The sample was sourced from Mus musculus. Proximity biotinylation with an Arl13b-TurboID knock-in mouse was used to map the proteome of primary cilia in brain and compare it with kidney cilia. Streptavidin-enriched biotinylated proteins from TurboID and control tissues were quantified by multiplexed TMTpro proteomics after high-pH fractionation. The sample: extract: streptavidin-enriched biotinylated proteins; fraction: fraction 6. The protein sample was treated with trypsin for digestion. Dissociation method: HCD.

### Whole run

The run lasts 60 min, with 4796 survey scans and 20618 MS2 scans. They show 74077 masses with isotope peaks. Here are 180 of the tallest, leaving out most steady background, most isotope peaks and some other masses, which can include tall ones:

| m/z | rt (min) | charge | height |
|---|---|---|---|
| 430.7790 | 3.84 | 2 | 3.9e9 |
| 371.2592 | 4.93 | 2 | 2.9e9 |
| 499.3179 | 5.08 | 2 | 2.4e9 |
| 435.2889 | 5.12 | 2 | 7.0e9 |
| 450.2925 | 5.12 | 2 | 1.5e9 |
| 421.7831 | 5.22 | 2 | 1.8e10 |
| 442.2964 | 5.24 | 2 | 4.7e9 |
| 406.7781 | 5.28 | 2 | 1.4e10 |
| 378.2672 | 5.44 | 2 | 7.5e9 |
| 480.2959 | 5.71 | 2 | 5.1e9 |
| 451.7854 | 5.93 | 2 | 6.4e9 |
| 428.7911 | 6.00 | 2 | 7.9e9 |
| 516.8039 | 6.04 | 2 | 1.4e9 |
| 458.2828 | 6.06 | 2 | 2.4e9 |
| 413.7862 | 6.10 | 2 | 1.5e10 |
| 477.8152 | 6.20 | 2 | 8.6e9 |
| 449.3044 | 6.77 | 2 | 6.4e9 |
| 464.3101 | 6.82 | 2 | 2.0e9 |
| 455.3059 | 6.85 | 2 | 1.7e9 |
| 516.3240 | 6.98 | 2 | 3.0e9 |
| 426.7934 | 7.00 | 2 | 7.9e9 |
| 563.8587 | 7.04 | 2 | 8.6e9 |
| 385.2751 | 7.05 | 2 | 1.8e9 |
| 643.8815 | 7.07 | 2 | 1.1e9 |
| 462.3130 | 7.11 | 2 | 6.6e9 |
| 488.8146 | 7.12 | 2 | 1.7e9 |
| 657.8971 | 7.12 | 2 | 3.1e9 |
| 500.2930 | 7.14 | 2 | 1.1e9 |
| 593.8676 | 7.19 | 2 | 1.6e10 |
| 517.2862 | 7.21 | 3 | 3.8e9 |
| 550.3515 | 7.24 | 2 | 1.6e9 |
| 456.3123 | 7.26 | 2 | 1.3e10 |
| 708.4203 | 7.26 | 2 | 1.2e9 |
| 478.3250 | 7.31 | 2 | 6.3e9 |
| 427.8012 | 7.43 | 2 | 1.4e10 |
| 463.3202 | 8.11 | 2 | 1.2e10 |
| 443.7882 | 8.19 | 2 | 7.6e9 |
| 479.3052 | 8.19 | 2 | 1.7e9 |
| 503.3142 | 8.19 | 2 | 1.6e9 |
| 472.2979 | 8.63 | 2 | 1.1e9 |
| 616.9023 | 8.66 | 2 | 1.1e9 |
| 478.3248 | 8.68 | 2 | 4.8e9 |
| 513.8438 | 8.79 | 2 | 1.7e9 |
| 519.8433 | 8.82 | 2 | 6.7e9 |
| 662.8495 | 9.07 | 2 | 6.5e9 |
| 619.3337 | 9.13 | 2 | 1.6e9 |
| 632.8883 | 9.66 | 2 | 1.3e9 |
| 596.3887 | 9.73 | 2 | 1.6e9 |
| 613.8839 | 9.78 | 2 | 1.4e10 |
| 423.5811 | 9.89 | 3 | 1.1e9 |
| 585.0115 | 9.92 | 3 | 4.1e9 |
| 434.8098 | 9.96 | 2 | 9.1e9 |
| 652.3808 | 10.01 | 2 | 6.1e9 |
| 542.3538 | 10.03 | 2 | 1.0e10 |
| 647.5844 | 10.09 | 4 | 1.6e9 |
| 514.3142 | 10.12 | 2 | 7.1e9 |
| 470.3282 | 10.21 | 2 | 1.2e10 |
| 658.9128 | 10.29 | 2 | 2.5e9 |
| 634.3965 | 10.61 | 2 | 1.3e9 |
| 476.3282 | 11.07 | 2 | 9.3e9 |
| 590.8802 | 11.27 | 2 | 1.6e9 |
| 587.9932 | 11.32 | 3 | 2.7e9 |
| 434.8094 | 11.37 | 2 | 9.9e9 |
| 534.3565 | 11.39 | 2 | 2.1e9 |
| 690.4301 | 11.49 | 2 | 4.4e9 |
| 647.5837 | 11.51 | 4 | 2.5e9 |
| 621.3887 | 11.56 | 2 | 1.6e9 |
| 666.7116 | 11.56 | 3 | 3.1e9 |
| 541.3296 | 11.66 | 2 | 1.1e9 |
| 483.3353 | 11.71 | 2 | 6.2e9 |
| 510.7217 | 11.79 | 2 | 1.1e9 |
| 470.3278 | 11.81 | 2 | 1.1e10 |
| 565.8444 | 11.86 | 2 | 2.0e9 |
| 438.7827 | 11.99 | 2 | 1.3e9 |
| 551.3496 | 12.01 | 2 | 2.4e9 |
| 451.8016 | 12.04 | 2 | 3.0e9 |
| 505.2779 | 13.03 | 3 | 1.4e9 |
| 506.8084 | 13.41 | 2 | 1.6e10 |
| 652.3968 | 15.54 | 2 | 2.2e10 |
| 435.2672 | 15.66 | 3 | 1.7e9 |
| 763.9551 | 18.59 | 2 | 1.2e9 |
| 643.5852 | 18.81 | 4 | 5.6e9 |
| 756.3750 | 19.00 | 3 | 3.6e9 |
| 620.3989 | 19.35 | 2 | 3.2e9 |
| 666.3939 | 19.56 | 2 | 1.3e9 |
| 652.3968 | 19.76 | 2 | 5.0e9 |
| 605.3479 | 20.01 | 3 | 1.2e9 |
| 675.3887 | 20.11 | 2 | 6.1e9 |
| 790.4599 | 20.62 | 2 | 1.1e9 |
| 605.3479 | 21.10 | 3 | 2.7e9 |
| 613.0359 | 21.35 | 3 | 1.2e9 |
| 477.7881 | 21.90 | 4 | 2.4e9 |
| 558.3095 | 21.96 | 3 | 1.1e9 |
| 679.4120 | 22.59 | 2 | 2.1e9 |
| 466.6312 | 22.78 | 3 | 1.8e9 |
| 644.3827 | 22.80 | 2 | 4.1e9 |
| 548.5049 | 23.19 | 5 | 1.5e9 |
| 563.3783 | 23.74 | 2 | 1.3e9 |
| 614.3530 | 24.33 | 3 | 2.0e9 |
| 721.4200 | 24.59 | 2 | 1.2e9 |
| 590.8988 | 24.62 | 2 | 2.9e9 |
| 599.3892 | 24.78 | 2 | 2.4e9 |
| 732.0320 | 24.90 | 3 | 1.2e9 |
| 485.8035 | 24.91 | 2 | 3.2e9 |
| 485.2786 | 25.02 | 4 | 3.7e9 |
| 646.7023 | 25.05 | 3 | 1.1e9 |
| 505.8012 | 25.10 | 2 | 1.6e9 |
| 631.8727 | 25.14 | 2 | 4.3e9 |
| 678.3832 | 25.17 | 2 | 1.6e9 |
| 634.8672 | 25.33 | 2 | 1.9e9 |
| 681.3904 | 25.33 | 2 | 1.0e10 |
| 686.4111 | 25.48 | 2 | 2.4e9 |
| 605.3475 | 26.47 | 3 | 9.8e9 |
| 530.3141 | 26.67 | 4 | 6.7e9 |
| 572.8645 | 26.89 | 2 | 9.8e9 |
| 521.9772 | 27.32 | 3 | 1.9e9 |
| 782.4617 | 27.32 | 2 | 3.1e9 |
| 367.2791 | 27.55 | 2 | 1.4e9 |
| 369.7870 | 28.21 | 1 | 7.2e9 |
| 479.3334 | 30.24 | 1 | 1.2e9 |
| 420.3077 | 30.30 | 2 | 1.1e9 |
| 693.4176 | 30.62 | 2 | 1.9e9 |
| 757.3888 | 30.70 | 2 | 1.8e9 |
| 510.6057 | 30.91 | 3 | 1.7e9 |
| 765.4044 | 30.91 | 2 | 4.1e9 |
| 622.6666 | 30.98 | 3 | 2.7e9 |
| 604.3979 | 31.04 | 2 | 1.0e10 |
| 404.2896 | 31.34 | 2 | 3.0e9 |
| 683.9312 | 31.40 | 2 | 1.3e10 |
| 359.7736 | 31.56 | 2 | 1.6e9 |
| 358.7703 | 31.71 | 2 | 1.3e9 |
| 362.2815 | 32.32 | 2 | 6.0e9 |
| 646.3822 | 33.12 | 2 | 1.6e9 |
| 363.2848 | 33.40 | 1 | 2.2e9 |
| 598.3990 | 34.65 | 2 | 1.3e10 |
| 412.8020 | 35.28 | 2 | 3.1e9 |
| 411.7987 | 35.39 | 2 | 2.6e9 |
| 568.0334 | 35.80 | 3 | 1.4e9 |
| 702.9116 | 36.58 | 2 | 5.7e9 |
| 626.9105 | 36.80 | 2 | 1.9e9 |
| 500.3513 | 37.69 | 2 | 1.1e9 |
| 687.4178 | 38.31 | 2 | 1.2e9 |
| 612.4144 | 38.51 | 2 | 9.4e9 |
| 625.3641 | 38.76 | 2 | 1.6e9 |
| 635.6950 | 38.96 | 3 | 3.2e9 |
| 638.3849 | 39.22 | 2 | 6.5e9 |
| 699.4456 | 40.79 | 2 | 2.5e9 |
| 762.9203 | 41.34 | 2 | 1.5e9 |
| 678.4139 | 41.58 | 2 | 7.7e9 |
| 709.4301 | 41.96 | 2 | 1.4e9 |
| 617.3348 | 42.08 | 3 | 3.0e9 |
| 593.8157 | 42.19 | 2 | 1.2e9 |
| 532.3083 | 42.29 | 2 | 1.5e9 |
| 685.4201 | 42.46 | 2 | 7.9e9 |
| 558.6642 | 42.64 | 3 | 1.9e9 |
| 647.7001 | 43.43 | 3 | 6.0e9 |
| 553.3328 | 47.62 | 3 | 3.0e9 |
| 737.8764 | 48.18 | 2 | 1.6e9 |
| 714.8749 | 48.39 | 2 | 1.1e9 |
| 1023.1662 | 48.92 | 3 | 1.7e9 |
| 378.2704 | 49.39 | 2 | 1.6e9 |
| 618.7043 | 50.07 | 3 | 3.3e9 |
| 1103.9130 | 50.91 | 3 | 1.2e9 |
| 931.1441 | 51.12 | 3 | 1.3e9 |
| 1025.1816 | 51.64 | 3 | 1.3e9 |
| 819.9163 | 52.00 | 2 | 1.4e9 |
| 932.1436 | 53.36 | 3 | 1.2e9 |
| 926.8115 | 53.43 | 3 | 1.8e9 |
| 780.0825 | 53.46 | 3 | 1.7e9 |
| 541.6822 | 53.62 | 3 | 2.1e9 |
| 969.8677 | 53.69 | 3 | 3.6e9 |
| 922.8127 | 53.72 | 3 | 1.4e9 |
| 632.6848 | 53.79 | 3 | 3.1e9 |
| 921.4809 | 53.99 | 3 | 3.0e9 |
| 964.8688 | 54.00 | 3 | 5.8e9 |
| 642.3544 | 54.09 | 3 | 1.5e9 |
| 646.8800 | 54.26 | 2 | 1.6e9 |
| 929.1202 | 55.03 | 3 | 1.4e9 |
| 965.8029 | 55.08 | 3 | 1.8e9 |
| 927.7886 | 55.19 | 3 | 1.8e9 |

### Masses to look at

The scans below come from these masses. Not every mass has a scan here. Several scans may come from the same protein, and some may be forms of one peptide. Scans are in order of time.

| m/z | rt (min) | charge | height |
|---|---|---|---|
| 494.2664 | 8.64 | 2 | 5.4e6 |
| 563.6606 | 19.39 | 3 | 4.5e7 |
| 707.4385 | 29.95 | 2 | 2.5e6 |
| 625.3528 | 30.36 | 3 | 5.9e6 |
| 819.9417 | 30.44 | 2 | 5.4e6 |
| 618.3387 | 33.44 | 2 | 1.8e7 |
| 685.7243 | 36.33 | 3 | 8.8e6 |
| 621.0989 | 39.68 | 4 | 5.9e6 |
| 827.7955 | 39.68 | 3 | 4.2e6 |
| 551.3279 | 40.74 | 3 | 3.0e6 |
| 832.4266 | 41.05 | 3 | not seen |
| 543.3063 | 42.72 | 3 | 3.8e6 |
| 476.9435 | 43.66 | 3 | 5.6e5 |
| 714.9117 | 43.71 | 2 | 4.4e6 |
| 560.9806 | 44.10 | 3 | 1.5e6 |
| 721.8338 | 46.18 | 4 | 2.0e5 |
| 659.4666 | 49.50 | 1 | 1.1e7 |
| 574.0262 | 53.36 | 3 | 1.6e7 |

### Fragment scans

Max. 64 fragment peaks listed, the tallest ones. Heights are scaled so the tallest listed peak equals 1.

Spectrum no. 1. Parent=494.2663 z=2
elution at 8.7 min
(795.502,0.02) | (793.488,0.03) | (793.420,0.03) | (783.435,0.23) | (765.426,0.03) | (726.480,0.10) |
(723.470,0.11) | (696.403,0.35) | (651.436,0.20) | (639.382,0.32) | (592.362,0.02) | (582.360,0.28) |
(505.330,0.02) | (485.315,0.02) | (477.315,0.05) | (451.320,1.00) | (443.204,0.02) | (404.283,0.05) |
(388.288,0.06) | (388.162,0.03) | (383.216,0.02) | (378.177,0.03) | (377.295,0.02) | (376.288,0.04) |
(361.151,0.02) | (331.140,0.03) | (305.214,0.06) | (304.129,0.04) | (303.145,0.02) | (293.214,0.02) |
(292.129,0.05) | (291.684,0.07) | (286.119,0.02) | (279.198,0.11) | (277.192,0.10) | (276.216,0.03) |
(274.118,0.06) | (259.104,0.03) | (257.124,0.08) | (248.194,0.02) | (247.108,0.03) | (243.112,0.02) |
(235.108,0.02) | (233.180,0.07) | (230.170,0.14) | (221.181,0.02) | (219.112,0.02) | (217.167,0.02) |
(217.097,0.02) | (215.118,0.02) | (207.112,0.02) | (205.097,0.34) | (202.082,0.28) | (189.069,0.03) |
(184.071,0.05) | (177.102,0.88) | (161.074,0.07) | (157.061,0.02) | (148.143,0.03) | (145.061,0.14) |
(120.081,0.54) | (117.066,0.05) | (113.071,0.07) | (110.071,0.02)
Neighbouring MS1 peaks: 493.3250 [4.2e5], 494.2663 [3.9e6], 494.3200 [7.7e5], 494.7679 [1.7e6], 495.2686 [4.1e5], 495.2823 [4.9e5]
Candidate: GFSGGMK(tmtpro) (confidence 98%)
From: Acetyl-CoA carboxylase 1 (Acaca, Q5SWU9) (or a close relative)
Identified fragments:
117.066 → internal-SG-CO
120.081 → imm F
145.061 → internal-SG
161.074 → internal-GM-CO
177.102 → a2
184.071 → internal-SGG-H2O
189.069 → internal-GM
202.082 → internal-SGG
205.097 → b2
207.112 → internal-FS-CO
217.097 → internal-FS-H2O
235.108 → internal-FS
274.118 → b3-H2O
292.129 → b3
305.214 → cleaved tag
331.140 → b4-H2O
383.216 → y5-H2O²⁺
388.162 → b5-H2O
451.320 → y1
582.360 → y2
639.382 → y3
696.403 → y4
765.426 → y5-H2O
783.435 → y5

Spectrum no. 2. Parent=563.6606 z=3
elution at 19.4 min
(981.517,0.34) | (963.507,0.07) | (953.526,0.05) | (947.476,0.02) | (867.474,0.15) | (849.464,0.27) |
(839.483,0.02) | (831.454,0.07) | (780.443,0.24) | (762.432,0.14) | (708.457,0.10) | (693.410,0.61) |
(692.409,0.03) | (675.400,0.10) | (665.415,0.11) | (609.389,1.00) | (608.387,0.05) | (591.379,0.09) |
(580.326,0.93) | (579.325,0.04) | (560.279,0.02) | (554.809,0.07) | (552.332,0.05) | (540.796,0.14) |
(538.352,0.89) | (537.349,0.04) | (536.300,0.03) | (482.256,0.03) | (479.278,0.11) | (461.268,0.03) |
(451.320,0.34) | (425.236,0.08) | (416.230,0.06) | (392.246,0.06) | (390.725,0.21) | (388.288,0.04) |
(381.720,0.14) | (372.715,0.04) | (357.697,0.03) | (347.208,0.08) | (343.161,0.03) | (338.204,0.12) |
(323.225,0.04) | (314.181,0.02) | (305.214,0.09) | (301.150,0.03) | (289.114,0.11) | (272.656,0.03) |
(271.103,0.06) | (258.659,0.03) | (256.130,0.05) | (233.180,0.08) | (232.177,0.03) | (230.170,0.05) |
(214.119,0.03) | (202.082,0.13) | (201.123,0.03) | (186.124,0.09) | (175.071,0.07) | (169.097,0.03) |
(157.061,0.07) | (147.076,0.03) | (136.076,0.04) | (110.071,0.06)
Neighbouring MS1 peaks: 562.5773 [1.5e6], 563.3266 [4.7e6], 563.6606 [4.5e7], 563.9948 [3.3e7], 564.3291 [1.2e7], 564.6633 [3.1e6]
Candidate: (tmtpro)-SSTISSNVASK(tmtpro) (confidence 99%)
From: Keratin, type II cytoskeletal 2 epidermal (KRT2, P35908, Homo sapiens) (or a close relative), a common contaminant
Identified fragments:
147.076 → internal-SS-CO
157.061 → internal-SS-H2O
175.071 → internal-SS
186.124 → internal-NV-CO
201.123 → internal-IS
202.082 → internal-SN
214.119 → internal-NV
271.103 → internal-SSN-H2O
289.114 → internal-SSN
301.150 → internal-SNV
305.214 → cleaved tag
392.246 → b1
451.320 → y1
461.268 → b2-H2O
479.278 → b2
538.352 → y2
552.332 → a3
580.326 → b3
591.379 → y3-H2O
609.389 → y3
665.415 → a4
675.400 → b4-H2O
693.410 → b4
708.457 → y4
762.432 → b5-H2O
780.443 → b5
839.483 → a6
849.464 → b6-H2O
867.474 → b6
953.526 → a7
963.507 → b7-H2O
981.517 → b7

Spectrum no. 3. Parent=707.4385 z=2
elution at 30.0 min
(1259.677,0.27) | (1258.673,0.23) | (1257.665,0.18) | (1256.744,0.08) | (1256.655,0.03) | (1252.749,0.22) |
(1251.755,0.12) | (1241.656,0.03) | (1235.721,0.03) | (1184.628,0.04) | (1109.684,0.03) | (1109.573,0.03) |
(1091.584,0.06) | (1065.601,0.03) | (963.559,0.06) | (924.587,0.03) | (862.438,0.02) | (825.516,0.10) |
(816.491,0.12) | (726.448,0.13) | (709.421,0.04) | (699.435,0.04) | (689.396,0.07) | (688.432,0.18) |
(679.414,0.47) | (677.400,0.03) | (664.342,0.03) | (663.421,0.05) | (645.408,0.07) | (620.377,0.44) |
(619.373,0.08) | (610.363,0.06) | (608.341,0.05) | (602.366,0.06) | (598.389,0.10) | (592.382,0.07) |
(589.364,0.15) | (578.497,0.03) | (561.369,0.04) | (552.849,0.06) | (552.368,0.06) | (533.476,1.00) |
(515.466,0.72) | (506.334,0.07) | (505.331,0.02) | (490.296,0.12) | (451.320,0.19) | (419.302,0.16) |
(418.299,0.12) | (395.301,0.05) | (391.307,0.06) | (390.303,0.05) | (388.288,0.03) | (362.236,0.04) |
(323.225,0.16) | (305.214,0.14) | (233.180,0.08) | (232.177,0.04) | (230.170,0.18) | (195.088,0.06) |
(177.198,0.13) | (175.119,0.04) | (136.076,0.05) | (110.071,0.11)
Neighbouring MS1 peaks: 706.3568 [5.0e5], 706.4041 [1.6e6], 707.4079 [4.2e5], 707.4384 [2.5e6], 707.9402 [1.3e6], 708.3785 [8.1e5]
Candidate: (tmtpro)-GQVVQFK(tmtpro) (confidence 99%)
From: Lipoamide acyltransferase component of branched-chain alpha-keto acid dehydrogenase complex, mitochondrial (Dbt, P53395)
Identified fragments:
305.214 → cleaved tag
362.236 → b1
451.320 → y1
490.296 → b2
561.369 → a3
589.364 → b3
598.389 → y2
688.432 → b4
709.421 → y3-NH3
726.448 → y3
816.491 → b5
825.516 → y4
924.587 → y5
963.559 → b6

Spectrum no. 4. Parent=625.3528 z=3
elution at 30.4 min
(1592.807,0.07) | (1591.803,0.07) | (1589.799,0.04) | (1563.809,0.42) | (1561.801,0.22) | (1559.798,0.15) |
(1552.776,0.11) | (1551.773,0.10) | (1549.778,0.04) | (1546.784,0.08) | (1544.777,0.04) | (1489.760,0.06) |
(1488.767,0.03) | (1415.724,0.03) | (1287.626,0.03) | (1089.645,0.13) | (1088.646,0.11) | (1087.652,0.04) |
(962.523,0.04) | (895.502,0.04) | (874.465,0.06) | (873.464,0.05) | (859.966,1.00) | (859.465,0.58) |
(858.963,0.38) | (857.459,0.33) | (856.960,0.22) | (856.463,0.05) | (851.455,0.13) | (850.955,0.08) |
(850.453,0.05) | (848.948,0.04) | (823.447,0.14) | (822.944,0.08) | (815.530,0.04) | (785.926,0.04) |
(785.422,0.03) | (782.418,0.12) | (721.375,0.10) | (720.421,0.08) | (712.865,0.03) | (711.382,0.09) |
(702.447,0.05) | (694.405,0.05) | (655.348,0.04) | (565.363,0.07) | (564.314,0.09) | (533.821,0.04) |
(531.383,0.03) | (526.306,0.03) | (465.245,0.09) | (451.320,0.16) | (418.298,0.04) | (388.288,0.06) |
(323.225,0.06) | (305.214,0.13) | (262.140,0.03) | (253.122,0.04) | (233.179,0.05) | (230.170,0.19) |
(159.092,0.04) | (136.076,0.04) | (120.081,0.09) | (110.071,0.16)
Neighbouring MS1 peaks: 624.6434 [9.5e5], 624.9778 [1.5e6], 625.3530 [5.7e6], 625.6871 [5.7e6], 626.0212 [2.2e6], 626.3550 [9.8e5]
Candidate: (tmtpro)-C(cam)VFALREENK(tmtpro) (confidence 90%)
From: Acetyl-CoA carboxylase 1 (Acaca, Q5SWU9)
Identified fragments:
120.081 → imm F
305.214 → cleaved tag
451.320 → y1
465.245 → b1
526.306 → b6²⁺
564.314 → b2
565.363 → y2
655.348 → b8²⁺
694.405 → y3
711.382 → b3
782.418 → b4
823.447 → y4
895.502 → b5
962.523 → y5-NH3

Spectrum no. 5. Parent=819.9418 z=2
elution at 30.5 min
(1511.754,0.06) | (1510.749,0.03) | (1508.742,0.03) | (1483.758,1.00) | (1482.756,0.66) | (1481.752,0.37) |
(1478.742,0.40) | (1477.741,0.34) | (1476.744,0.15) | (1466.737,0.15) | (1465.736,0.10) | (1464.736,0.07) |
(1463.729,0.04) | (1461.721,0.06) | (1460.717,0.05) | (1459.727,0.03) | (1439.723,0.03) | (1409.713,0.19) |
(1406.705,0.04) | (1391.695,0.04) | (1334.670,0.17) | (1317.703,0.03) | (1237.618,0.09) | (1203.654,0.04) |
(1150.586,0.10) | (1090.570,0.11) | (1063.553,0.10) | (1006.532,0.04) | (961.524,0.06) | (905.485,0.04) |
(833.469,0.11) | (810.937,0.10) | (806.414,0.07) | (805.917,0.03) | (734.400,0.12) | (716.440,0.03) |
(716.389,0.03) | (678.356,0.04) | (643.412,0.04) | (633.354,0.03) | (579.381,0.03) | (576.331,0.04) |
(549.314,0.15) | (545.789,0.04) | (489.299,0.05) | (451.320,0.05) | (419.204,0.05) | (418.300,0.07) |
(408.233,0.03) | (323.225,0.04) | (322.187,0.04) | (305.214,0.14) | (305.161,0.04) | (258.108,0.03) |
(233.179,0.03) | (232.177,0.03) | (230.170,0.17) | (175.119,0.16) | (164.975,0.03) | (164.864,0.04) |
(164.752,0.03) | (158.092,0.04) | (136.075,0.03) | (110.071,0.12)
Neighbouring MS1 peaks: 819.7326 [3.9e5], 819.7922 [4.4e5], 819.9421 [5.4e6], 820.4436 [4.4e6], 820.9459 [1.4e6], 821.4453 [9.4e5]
Candidate: (tmtpro)-PSSGTVQELNFR (confidence 99%)
From: Acetyl-CoA carboxylase 1 (Acaca, Q5SWU9) (or a close relative)
Identified fragments:
158.092 → y1-NH3
175.119 → y1
305.161 → y2-NH3
305.214 → cleaved tag
322.187 → y2
419.204 → y3-NH3
489.299 → b2
549.314 → y4
576.331 → b3
633.354 → b4
678.356 → y5
716.389 → b5-H2O
734.400 → b5
806.414 → y6
810.937 → precursor-H2O²⁺
833.469 → b6
905.485 → y7
961.524 → b7
1006.532 → y8
1063.553 → y9
1090.570 → b8
1150.586 → y10
1203.654 → b9
1237.618 → y11
1317.703 → b10

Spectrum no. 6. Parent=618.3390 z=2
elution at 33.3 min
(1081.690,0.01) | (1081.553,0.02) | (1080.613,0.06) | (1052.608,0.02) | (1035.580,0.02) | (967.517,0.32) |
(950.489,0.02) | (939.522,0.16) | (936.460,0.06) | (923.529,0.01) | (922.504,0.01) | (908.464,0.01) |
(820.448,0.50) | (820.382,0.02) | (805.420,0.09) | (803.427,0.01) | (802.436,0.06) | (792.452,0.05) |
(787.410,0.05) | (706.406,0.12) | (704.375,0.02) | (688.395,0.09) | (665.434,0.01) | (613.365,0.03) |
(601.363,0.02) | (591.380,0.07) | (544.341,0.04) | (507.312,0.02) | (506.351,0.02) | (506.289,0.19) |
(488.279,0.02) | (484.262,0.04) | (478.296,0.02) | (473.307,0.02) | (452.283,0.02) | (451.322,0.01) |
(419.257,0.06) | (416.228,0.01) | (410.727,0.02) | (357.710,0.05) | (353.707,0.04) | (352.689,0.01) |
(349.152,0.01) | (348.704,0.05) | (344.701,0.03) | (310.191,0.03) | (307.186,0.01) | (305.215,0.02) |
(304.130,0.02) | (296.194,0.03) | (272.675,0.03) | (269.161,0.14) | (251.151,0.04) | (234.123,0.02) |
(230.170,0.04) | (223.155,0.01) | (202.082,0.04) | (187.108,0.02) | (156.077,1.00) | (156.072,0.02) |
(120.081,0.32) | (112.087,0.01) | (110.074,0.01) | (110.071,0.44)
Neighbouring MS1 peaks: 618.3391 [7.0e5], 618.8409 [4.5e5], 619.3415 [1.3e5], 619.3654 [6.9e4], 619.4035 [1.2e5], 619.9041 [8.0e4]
Candidate: (tmtpro)-NSISNFLH (confidence 99%)
From: Acetyl-CoA carboxylase 1 (Acaca, Q5SWU9)
Identified fragments:
110.071 → imm H
120.081 → imm F
156.077 → y1
202.082 → internal-SN
251.151 → y2-H2O
269.161 → y2
305.215 → cleaved tag
349.152 → internal-SNF
416.228 → y3
419.257 → b1
478.296 → a2
488.279 → b2-H2O
506.289 → b2
591.380 → a3
601.363 → b3-H2O
688.395 → b4-H2O
706.406 → b4
792.452 → a5
802.436 → b5-H2O
803.427 → b5-NH3
820.448 → b5
939.522 → a6
950.489 → b6-NH3
967.517 → b6

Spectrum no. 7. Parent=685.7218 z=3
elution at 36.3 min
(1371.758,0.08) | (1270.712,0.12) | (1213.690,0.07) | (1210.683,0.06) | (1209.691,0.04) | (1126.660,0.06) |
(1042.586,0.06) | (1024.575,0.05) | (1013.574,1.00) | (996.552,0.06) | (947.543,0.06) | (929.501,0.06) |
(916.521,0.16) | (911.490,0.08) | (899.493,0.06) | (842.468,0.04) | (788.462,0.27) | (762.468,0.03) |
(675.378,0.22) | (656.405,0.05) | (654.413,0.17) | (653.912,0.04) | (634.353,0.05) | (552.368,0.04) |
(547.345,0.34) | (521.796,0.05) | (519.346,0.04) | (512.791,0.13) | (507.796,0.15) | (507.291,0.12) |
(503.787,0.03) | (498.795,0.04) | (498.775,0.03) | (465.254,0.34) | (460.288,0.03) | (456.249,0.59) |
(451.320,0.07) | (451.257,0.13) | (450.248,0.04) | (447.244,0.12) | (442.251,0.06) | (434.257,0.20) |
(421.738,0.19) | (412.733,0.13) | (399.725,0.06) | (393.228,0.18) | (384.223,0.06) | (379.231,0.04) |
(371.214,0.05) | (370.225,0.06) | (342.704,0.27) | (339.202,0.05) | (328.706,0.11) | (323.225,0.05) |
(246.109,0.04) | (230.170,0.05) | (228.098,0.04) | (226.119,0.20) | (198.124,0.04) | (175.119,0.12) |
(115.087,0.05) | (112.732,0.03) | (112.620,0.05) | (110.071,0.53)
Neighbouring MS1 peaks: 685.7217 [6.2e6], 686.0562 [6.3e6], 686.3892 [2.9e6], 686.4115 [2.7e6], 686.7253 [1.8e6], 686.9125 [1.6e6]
Candidate: (tmtpro)-ELHTGSLPQIQSTALR (confidence 99%)
From: Acetyl-CoA carboxylase 1 (Acaca, Q5SWU9)
Identified fragments:
110.071 → imm H
175.119 → y1
198.124 → internal-PQ-CO
226.119 → internal-PQ
228.098 → internal-TGS-H2O
246.109 → internal-TGS
339.202 → internal-LPQ
342.704 → b3²⁺
384.223 → b4-H2O²⁺
393.228 → b4²⁺
412.733 → b5-H2O²⁺
421.738 → b5²⁺
434.257 → b1
450.248 → y8-NH3²⁺
456.249 → b6-H2O²⁺
460.288 → y4
465.254 → b6²⁺
498.775 → y9-NH3²⁺
507.291 → y9²⁺
512.791 → b7-H2O²⁺
519.346 → a2
521.796 → b7²⁺
547.345 → b2
634.353 → b9²⁺
656.405 → a3
675.378 → y6
788.462 → y7
842.468 → b5
899.493 → y8-NH3
911.490 → b6-H2O
916.521 → y8
929.501 → b6
996.552 → y9-NH3
1013.574 → y9
1024.575 → b7-H2O
1042.586 → b7
1126.660 → y10
1213.690 → y11
1270.712 → y12
1371.758 → y13

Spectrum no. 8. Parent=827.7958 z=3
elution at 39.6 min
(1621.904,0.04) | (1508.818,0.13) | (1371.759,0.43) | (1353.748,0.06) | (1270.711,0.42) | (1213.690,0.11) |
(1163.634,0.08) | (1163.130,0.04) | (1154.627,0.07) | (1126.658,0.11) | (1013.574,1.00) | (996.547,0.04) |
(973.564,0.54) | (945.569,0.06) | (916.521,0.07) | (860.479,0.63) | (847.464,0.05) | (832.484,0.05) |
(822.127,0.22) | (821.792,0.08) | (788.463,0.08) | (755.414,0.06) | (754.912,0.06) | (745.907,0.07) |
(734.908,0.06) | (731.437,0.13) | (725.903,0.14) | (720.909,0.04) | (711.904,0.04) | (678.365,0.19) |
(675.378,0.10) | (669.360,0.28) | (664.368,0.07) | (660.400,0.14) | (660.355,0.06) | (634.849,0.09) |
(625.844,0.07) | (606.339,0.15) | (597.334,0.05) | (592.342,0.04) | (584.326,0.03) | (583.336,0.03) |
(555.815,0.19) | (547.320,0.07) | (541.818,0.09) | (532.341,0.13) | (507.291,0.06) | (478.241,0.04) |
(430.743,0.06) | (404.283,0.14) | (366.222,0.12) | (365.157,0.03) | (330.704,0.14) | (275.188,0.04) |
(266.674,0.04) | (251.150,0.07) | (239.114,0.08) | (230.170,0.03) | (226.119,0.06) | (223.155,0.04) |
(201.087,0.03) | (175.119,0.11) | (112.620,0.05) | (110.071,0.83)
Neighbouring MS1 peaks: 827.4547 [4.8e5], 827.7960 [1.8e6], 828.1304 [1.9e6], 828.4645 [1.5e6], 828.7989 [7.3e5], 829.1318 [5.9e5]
Against scan 7, the neutral mass is about 426.22 Da heavier. Shared peaks include scan 7's y7, y8, y9, y9²⁺, y10, y11, y12 and y13. Shifted by that mass, divided by the ion's charge: scan 7's b1 to 860.479 (b5 here), b2 to 973.564 (b6 here), b3²⁺ to 555.815 (b7²⁺ here), b4²⁺ to 606.339 (b8²⁺ here), b5²⁺ to 634.849 (b9²⁺ here).
Candidate: (tmtpro)-VQQAELHTGSLPQIQSTALR (confidence 99%)
From: Acetyl-CoA carboxylase 1 (Acaca, Q5SWU9)
Identified fragments:
110.071 → imm H
175.119 → y1
201.087 → internal-AE
223.155 → internal-LH-CO
226.119 → internal-PQ
239.114 → internal-HT
251.150 → internal-LH
404.283 → b1
507.291 → y9²⁺
532.341 → b2
547.320 → y5
555.815 → b7²⁺
597.334 → b8-H2O²⁺
606.339 → b8²⁺
625.844 → b9-H2O²⁺
634.849 → b9²⁺
660.400 → b3
669.360 → b10-H2O²⁺
675.378 → y6
678.365 → b10²⁺
725.903 → b11-H2O²⁺
731.437 → b4
734.908 → b11²⁺
745.907 → y14-H2O²⁺
754.912 → y14²⁺
755.414 → y14²⁺+i
788.463 → y7
821.792 → precursor-H2O³⁺
822.127 → precursor-NH3³⁺
832.484 → a5
847.464 → b13²⁺
860.479 → b5
916.521 → y8
945.569 → a6
973.564 → b6
996.547 → y9-NH3
1013.574 → y9
1126.658 → y10
1213.690 → y11
1270.711 → y12
1353.748 → y13-H2O
1371.759 → y13
1508.818 → y14
1621.904 → y15

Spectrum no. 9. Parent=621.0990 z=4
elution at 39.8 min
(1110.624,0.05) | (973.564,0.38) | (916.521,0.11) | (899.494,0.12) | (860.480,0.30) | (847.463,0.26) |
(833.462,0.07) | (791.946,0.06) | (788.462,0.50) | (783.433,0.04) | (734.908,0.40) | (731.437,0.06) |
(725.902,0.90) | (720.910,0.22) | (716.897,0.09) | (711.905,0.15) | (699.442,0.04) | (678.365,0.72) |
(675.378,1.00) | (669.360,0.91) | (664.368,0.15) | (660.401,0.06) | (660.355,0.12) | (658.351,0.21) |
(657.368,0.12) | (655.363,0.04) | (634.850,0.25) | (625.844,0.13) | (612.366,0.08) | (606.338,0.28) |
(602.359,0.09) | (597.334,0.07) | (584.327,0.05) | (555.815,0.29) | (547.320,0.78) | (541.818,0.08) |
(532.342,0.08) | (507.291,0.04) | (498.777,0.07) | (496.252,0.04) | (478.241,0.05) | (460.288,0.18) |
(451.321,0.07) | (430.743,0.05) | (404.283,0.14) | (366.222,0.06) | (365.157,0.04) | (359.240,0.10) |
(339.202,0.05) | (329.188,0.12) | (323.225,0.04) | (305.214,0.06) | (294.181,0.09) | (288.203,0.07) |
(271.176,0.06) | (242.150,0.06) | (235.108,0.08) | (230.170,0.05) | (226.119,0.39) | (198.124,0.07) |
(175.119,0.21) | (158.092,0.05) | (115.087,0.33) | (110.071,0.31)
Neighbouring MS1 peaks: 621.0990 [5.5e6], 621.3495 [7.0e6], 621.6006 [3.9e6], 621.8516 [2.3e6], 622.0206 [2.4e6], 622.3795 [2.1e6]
Same neutral mass as scan 8, in a different charge state and at about the same time. Recurring here: scan 8's b11²⁺, b13²⁺, y1, y5, y6, y7, y8 and y9²⁺.
Candidate: (tmtpro)-VQQAELHTGSLPQIQSTALR (confidence 99%)
From: Acetyl-CoA carboxylase 1 (Acaca, Q5SWU9)
Identified fragments:
110.071 → imm H
158.092 → y1-NH3
175.119 → y1
198.124 → internal-PQ-CO
226.119 → internal-PQ
242.150 → internal-QI
271.176 → y2-NH3
288.203 → y2
305.214 → cleaved tag
329.188 → y6-H2O²⁺
339.202 → internal-LPQ
359.240 → y3
404.283 → b1
460.288 → y4
498.777 → y9-NH3²⁺
507.291 → y9²⁺
532.342 → b2
547.320 → y5
555.815 → b7²⁺
597.334 → b8-H2O²⁺
606.338 → b8²⁺
625.844 → b9-H2O²⁺
634.850 → b9²⁺
657.368 → y6-H2O
658.351 → y6-NH3
660.401 → b3
669.360 → b10-H2O²⁺
675.378 → y6
678.365 → b10²⁺
725.902 → b11-H2O²⁺
731.437 → b4
734.908 → b11²⁺
783.433 → b12²⁺
788.462 → y7
847.463 → b13²⁺
860.480 → b5
899.494 → y8-NH3
916.521 → y8
973.564 → b6
1110.624 → b7

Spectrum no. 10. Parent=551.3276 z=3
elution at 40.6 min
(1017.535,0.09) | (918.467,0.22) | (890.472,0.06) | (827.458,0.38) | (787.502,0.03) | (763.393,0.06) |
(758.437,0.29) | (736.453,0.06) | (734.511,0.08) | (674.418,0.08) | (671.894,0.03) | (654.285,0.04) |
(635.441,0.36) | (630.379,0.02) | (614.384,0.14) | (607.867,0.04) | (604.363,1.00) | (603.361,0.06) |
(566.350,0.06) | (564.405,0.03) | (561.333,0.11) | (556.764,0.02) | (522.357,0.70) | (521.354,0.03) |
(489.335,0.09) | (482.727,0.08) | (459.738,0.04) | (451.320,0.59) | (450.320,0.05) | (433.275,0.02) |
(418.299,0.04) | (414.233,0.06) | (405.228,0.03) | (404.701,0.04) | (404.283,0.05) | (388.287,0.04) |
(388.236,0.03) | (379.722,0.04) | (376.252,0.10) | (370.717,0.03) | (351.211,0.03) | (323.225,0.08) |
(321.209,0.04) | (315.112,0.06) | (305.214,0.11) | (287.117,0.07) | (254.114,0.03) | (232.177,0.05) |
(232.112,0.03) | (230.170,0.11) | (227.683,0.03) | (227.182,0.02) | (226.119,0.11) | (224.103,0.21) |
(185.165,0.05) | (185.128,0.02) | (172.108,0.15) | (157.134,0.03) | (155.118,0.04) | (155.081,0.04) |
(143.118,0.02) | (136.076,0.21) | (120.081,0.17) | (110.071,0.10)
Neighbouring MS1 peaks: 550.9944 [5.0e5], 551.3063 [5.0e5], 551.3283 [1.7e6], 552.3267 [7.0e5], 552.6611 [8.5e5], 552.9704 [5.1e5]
Candidate: (tmtpro)-ALDPGC(cam)VIAK(tmtpro) (confidence 99%)
From: Acetyl-CoA carboxylase 1 (Acaca, Q5SWU9)
Identified fragments:
155.081 → internal-PG
157.134 → internal-IA-CO
185.128 → internal-IA
305.214 → cleaved tag
315.112 → internal-PGC(cam)
376.252 → b1
451.320 → y1
489.335 → b2
522.357 → y2
604.363 → b3
635.441 → y3
734.511 → y4
758.437 → b5
890.472 → a6
918.467 → b6
1017.535 → b7

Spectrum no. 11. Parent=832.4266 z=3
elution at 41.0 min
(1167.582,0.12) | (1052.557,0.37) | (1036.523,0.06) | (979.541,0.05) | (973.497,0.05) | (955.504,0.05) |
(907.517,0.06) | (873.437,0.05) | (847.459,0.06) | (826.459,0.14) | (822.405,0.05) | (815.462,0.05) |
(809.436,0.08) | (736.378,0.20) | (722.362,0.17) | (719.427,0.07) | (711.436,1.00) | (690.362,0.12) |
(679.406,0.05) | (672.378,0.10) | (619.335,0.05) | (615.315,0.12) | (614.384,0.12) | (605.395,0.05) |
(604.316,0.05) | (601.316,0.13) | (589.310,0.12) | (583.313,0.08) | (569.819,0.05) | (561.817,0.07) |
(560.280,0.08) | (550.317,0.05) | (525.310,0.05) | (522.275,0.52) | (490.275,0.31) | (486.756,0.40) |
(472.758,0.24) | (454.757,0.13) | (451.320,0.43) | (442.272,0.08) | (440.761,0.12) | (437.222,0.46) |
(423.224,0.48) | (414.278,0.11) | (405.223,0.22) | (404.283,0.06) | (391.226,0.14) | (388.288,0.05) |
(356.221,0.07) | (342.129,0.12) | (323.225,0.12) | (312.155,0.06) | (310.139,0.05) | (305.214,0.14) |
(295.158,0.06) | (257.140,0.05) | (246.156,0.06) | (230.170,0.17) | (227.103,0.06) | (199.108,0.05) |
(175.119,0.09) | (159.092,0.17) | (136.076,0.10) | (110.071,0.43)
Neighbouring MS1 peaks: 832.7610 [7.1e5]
Candidate: (tmtpro)-HM(ox)FHVAWVDPEDPYK(tmtpro) (confidence 99%)
From: Acetyl-CoA carboxylase 1 (Acaca, Q5SWU9)
Identified fragments:
110.071 → imm H
136.076 → imm Y
159.092 → imm W
199.108 → internal-PE-CO
227.103 → internal-PE
295.158 → b2²⁺
305.214 → cleaved tag
312.155 → internal-VDP
342.129 → internal-DPE
356.221 → y3²⁺
405.223 → y4-NH3²⁺
414.278 → a1
437.222 → b4²⁺
442.272 → b1
451.320 → y1
486.756 → b5²⁺
522.275 → b6²⁺
525.310 → b2-CH4SO
589.310 → b2
614.384 → y2
615.315 → b7²⁺
672.378 → b3-CH4SO
711.436 → y3
722.362 → b9²⁺
736.378 → b3
809.436 → y4-NH3
826.459 → y4
873.437 → b4
955.504 → y5
979.541 → b6-CH4SO
1052.557 → y6
1167.582 → y7

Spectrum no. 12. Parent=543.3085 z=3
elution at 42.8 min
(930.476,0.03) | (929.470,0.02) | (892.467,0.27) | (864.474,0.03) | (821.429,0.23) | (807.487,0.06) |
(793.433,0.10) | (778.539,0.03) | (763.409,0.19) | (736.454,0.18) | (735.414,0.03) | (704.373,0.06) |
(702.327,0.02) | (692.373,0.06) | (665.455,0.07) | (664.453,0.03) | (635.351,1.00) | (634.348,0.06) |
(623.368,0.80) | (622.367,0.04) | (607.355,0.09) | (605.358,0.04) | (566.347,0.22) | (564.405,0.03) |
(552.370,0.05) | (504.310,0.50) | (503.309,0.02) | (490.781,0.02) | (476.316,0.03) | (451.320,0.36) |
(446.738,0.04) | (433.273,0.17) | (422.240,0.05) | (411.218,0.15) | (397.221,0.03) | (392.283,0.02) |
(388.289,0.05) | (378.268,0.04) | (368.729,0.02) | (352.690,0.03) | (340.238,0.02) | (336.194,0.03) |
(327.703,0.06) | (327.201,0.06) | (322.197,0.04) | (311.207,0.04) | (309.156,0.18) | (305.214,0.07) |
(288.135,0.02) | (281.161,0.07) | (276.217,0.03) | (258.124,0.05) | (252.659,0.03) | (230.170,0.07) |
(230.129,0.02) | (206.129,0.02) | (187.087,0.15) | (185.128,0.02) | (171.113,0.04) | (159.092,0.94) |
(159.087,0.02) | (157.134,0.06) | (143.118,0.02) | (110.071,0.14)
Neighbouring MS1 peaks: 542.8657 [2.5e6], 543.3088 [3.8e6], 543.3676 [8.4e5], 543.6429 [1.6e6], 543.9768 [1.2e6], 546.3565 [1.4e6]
Candidate: (tmtpro)-QAMWALGDK(tmtpro) (confidence 99%)
From: Acetyl-CoA carboxylase 1 (Acaca, Q5SWU9)
Identified fragments:
143.118 → internal-LG-CO
157.134 → internal-AL-CO
159.092 → imm W
171.113 → internal-LG
185.128 → internal-AL
230.129 → internal-WA-CO
258.124 → internal-WA
305.214 → cleaved tag
368.729 → y4²⁺
433.273 → b1
451.320 → y1
476.316 → a2
504.310 → b2
566.347 → y2
605.358 → y3-H2O
607.355 → a3
623.368 → y3
635.351 → b3
736.454 → y4
793.433 → a4
807.487 → y5
821.429 → b4
864.474 → a5
892.467 → b5

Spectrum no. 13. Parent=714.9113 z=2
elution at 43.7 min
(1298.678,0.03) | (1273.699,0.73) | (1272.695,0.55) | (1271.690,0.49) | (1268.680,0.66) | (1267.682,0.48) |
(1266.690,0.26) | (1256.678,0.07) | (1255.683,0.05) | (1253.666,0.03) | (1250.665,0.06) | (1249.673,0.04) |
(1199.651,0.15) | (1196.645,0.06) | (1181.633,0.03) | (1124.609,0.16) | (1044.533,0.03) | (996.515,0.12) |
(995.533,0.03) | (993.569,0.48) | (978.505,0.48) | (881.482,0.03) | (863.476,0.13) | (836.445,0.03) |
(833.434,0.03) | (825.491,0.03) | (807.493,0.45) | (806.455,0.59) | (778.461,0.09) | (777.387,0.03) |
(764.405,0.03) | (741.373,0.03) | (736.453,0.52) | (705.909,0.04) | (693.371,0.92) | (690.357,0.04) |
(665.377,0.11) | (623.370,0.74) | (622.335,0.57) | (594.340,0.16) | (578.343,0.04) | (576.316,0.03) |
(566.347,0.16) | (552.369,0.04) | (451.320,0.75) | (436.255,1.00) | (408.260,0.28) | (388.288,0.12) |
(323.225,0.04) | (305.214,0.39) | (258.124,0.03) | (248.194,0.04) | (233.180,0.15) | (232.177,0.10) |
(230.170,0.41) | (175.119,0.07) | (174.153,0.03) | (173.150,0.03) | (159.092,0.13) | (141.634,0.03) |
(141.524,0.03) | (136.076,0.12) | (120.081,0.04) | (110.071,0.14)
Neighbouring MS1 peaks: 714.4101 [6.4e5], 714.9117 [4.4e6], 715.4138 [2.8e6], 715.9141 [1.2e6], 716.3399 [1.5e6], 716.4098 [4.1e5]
Against scan 12, the neutral mass is about 199.10 Da lighter. The peaks in common include scan 12's y1, y2, y3, y4 and y5. Shifted by that mass: that scan's b3 to 436.255 (b1 here), b4 to 622.335 (b2 here), b5 to 693.371 (b3 here).
Candidate: (tmtpro)-MWALGDK(tmtpro) (confidence 99%)
From: Acetyl-CoA carboxylase 1 (Acaca, Q5SWU9) (or a close relative)
Identified fragments:
159.092 → imm W
258.124 → internal-WA
305.214 → cleaved tag
408.260 → a1
436.255 → b1
451.320 → y1
566.347 → y2
594.340 → a2
622.335 → b2
623.370 → y3
665.377 → a3
693.371 → b3
705.909 → precursor-H2O²⁺
736.453 → y4
778.461 → a4
806.455 → b4
807.493 → y5
863.476 → b5
978.505 → b6
993.569 → y6

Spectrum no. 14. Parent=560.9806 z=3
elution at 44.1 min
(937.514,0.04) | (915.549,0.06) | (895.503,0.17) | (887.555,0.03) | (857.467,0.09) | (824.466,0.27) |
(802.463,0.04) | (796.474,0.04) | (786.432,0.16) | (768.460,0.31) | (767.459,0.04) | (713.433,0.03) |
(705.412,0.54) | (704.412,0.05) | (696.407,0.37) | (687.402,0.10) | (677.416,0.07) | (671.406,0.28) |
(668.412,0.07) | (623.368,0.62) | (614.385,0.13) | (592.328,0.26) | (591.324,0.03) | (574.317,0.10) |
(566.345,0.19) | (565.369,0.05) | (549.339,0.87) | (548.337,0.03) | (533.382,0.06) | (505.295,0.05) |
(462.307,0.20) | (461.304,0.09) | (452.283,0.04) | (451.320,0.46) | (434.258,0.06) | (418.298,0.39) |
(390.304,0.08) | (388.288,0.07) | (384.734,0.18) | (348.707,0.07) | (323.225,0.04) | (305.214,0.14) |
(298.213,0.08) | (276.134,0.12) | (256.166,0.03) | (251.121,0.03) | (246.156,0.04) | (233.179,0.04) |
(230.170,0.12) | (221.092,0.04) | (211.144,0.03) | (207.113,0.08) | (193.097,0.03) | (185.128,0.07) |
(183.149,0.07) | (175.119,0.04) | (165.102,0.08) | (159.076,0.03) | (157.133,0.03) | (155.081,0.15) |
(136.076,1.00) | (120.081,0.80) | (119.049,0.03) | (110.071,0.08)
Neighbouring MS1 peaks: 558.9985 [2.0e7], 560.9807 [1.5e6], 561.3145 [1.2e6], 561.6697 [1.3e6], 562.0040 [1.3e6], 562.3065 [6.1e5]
Candidate: (tmtpro)-IMFQAYGDK(tmtpro) (confidence 99%)
From: Acetyl-CoA carboxylase 1 (Acaca, Q5SWU9)
Identified fragments:
120.081 → imm F
136.076 → imm Y
193.097 → internal-YG-CO
221.092 → internal-YG
276.134 → internal-FQ
305.214 → cleaved tag
390.304 → a1
418.298 → b1
451.320 → y1
548.337 → y2-H2O
549.339 → b2
566.345 → y2
623.368 → y3
668.412 → a3
696.407 → b3
786.432 → y4
796.474 → a4
824.466 → b4
857.467 → y5
895.503 → b5

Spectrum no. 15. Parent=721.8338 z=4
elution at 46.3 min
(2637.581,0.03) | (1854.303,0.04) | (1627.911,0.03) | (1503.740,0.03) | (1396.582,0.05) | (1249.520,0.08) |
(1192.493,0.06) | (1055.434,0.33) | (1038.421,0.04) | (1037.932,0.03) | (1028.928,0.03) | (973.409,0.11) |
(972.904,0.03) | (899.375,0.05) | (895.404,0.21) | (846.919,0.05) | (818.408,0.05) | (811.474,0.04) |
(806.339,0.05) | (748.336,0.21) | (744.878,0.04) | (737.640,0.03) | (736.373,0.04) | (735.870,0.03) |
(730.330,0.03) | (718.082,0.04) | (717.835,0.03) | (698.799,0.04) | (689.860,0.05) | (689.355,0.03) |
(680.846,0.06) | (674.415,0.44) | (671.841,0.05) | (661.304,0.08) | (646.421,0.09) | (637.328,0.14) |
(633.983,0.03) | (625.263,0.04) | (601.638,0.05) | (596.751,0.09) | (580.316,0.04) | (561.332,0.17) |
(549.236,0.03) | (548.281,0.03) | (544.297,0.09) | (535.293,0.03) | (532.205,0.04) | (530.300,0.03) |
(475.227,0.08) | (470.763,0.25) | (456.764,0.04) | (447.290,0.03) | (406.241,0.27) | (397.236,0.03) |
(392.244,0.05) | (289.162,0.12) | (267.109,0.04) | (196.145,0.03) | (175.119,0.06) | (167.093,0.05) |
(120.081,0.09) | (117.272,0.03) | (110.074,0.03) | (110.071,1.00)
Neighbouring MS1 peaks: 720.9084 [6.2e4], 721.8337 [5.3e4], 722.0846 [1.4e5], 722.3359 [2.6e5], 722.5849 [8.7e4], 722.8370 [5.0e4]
Candidate: (tmtpro)-AAGGLHEFADSQFGHC(cam)FSWGENR (confidence 99%)
From: Acetyl-CoA carboxylase 1 (Acaca, Q5SWU9) (or a close relative)
Identified fragments:
110.071 → imm H
120.081 → imm F
175.119 → y1
267.109 → internal-HE
289.162 → y2
397.236 → b6-H2O²⁺
406.241 → b6²⁺
447.290 → b2
470.763 → b7²⁺
475.227 → y4
535.293 → b8-H2O²⁺
544.297 → b8²⁺
561.332 → b4
596.751 → y9²⁺
625.263 → y10²⁺
637.328 → b10²⁺
646.421 → a5
661.304 → y5
671.841 → b11-H2O²⁺
674.415 → b5
680.846 → b11²⁺
698.799 → y11²⁺
730.330 → y6-H2O
735.870 → b12-H2O²⁺
736.373 → b12-H2O²⁺+i
737.640 → y18³⁺
744.878 → b12²⁺
748.336 → y6
806.339 → y13²⁺
811.474 → b6
818.408 → b13²⁺
846.919 → b14²⁺
895.404 → y7
899.375 → y15²⁺
972.904 → y16²⁺
1055.434 → y8
1192.493 → y9
1249.520 → y10
1396.582 → y11

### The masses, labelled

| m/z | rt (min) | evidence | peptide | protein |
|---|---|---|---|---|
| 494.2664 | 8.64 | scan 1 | GFSGGMK(tmtpro) | Acaca (or a close relative) |
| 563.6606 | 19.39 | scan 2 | (tmtpro)-SSTISSNVASK(tmtpro) | KRT2 of Homo sapiens (or a close relative), a contaminant |
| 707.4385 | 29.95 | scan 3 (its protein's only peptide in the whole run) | (tmtpro)-GQVVQFK(tmtpro) | Dbt (rests on one peptide) |
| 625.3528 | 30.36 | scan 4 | (tmtpro)-C(cam)VFALREENK(tmtpro) | Acaca |
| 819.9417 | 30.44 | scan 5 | (tmtpro)-PSSGTVQELNFR | Acaca (or a close relative) |
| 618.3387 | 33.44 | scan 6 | (tmtpro)-NSISNFLH | Acaca |
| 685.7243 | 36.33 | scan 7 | (tmtpro)-ELHTGSLPQIQSTALR | Acaca |
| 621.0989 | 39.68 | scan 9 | (tmtpro)-VQQAELHTGSLPQIQSTALR | Acaca |
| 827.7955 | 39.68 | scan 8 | (tmtpro)-VQQAELHTGSLPQIQSTALR | Acaca |
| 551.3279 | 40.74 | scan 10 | (tmtpro)-ALDPGC(cam)VIAK(tmtpro) | Acaca |
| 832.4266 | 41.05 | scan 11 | (tmtpro)-HM(ox)FHVAWVDPEDPYK(tmtpro) | Acaca |
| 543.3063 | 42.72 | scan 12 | (tmtpro)-QAMWALGDK(tmtpro) | Acaca |
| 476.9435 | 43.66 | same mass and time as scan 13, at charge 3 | (tmtpro)-MWALGDK(tmtpro) | Acaca (or a close relative) |
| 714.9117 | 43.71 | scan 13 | (tmtpro)-MWALGDK(tmtpro) | Acaca (or a close relative) |
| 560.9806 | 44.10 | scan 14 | (tmtpro)-IMFQAYGDK(tmtpro) | Acaca |
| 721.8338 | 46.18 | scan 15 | (tmtpro)-AAGGLHEFADSQFGHC(cam)FSWGENR | Acaca (or a close relative) |
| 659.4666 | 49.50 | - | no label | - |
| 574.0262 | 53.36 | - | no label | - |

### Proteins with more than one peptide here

- Scans 1, 4, 5, 6, 7, 8, 9, 10, 11, 12, 13, 14 and 15: 12 peptides of Acetyl-CoA carboxylase 1 (Acaca, Q5SWU9). These scans cover residues 234-242, 520-531, 544-566, 645-652, 807-816, 825-844, 1008-1017, 1555-1563, 1731-1745 and 2047-2053 of its 2345 residues. 4 of the peptides could also come from a close relative.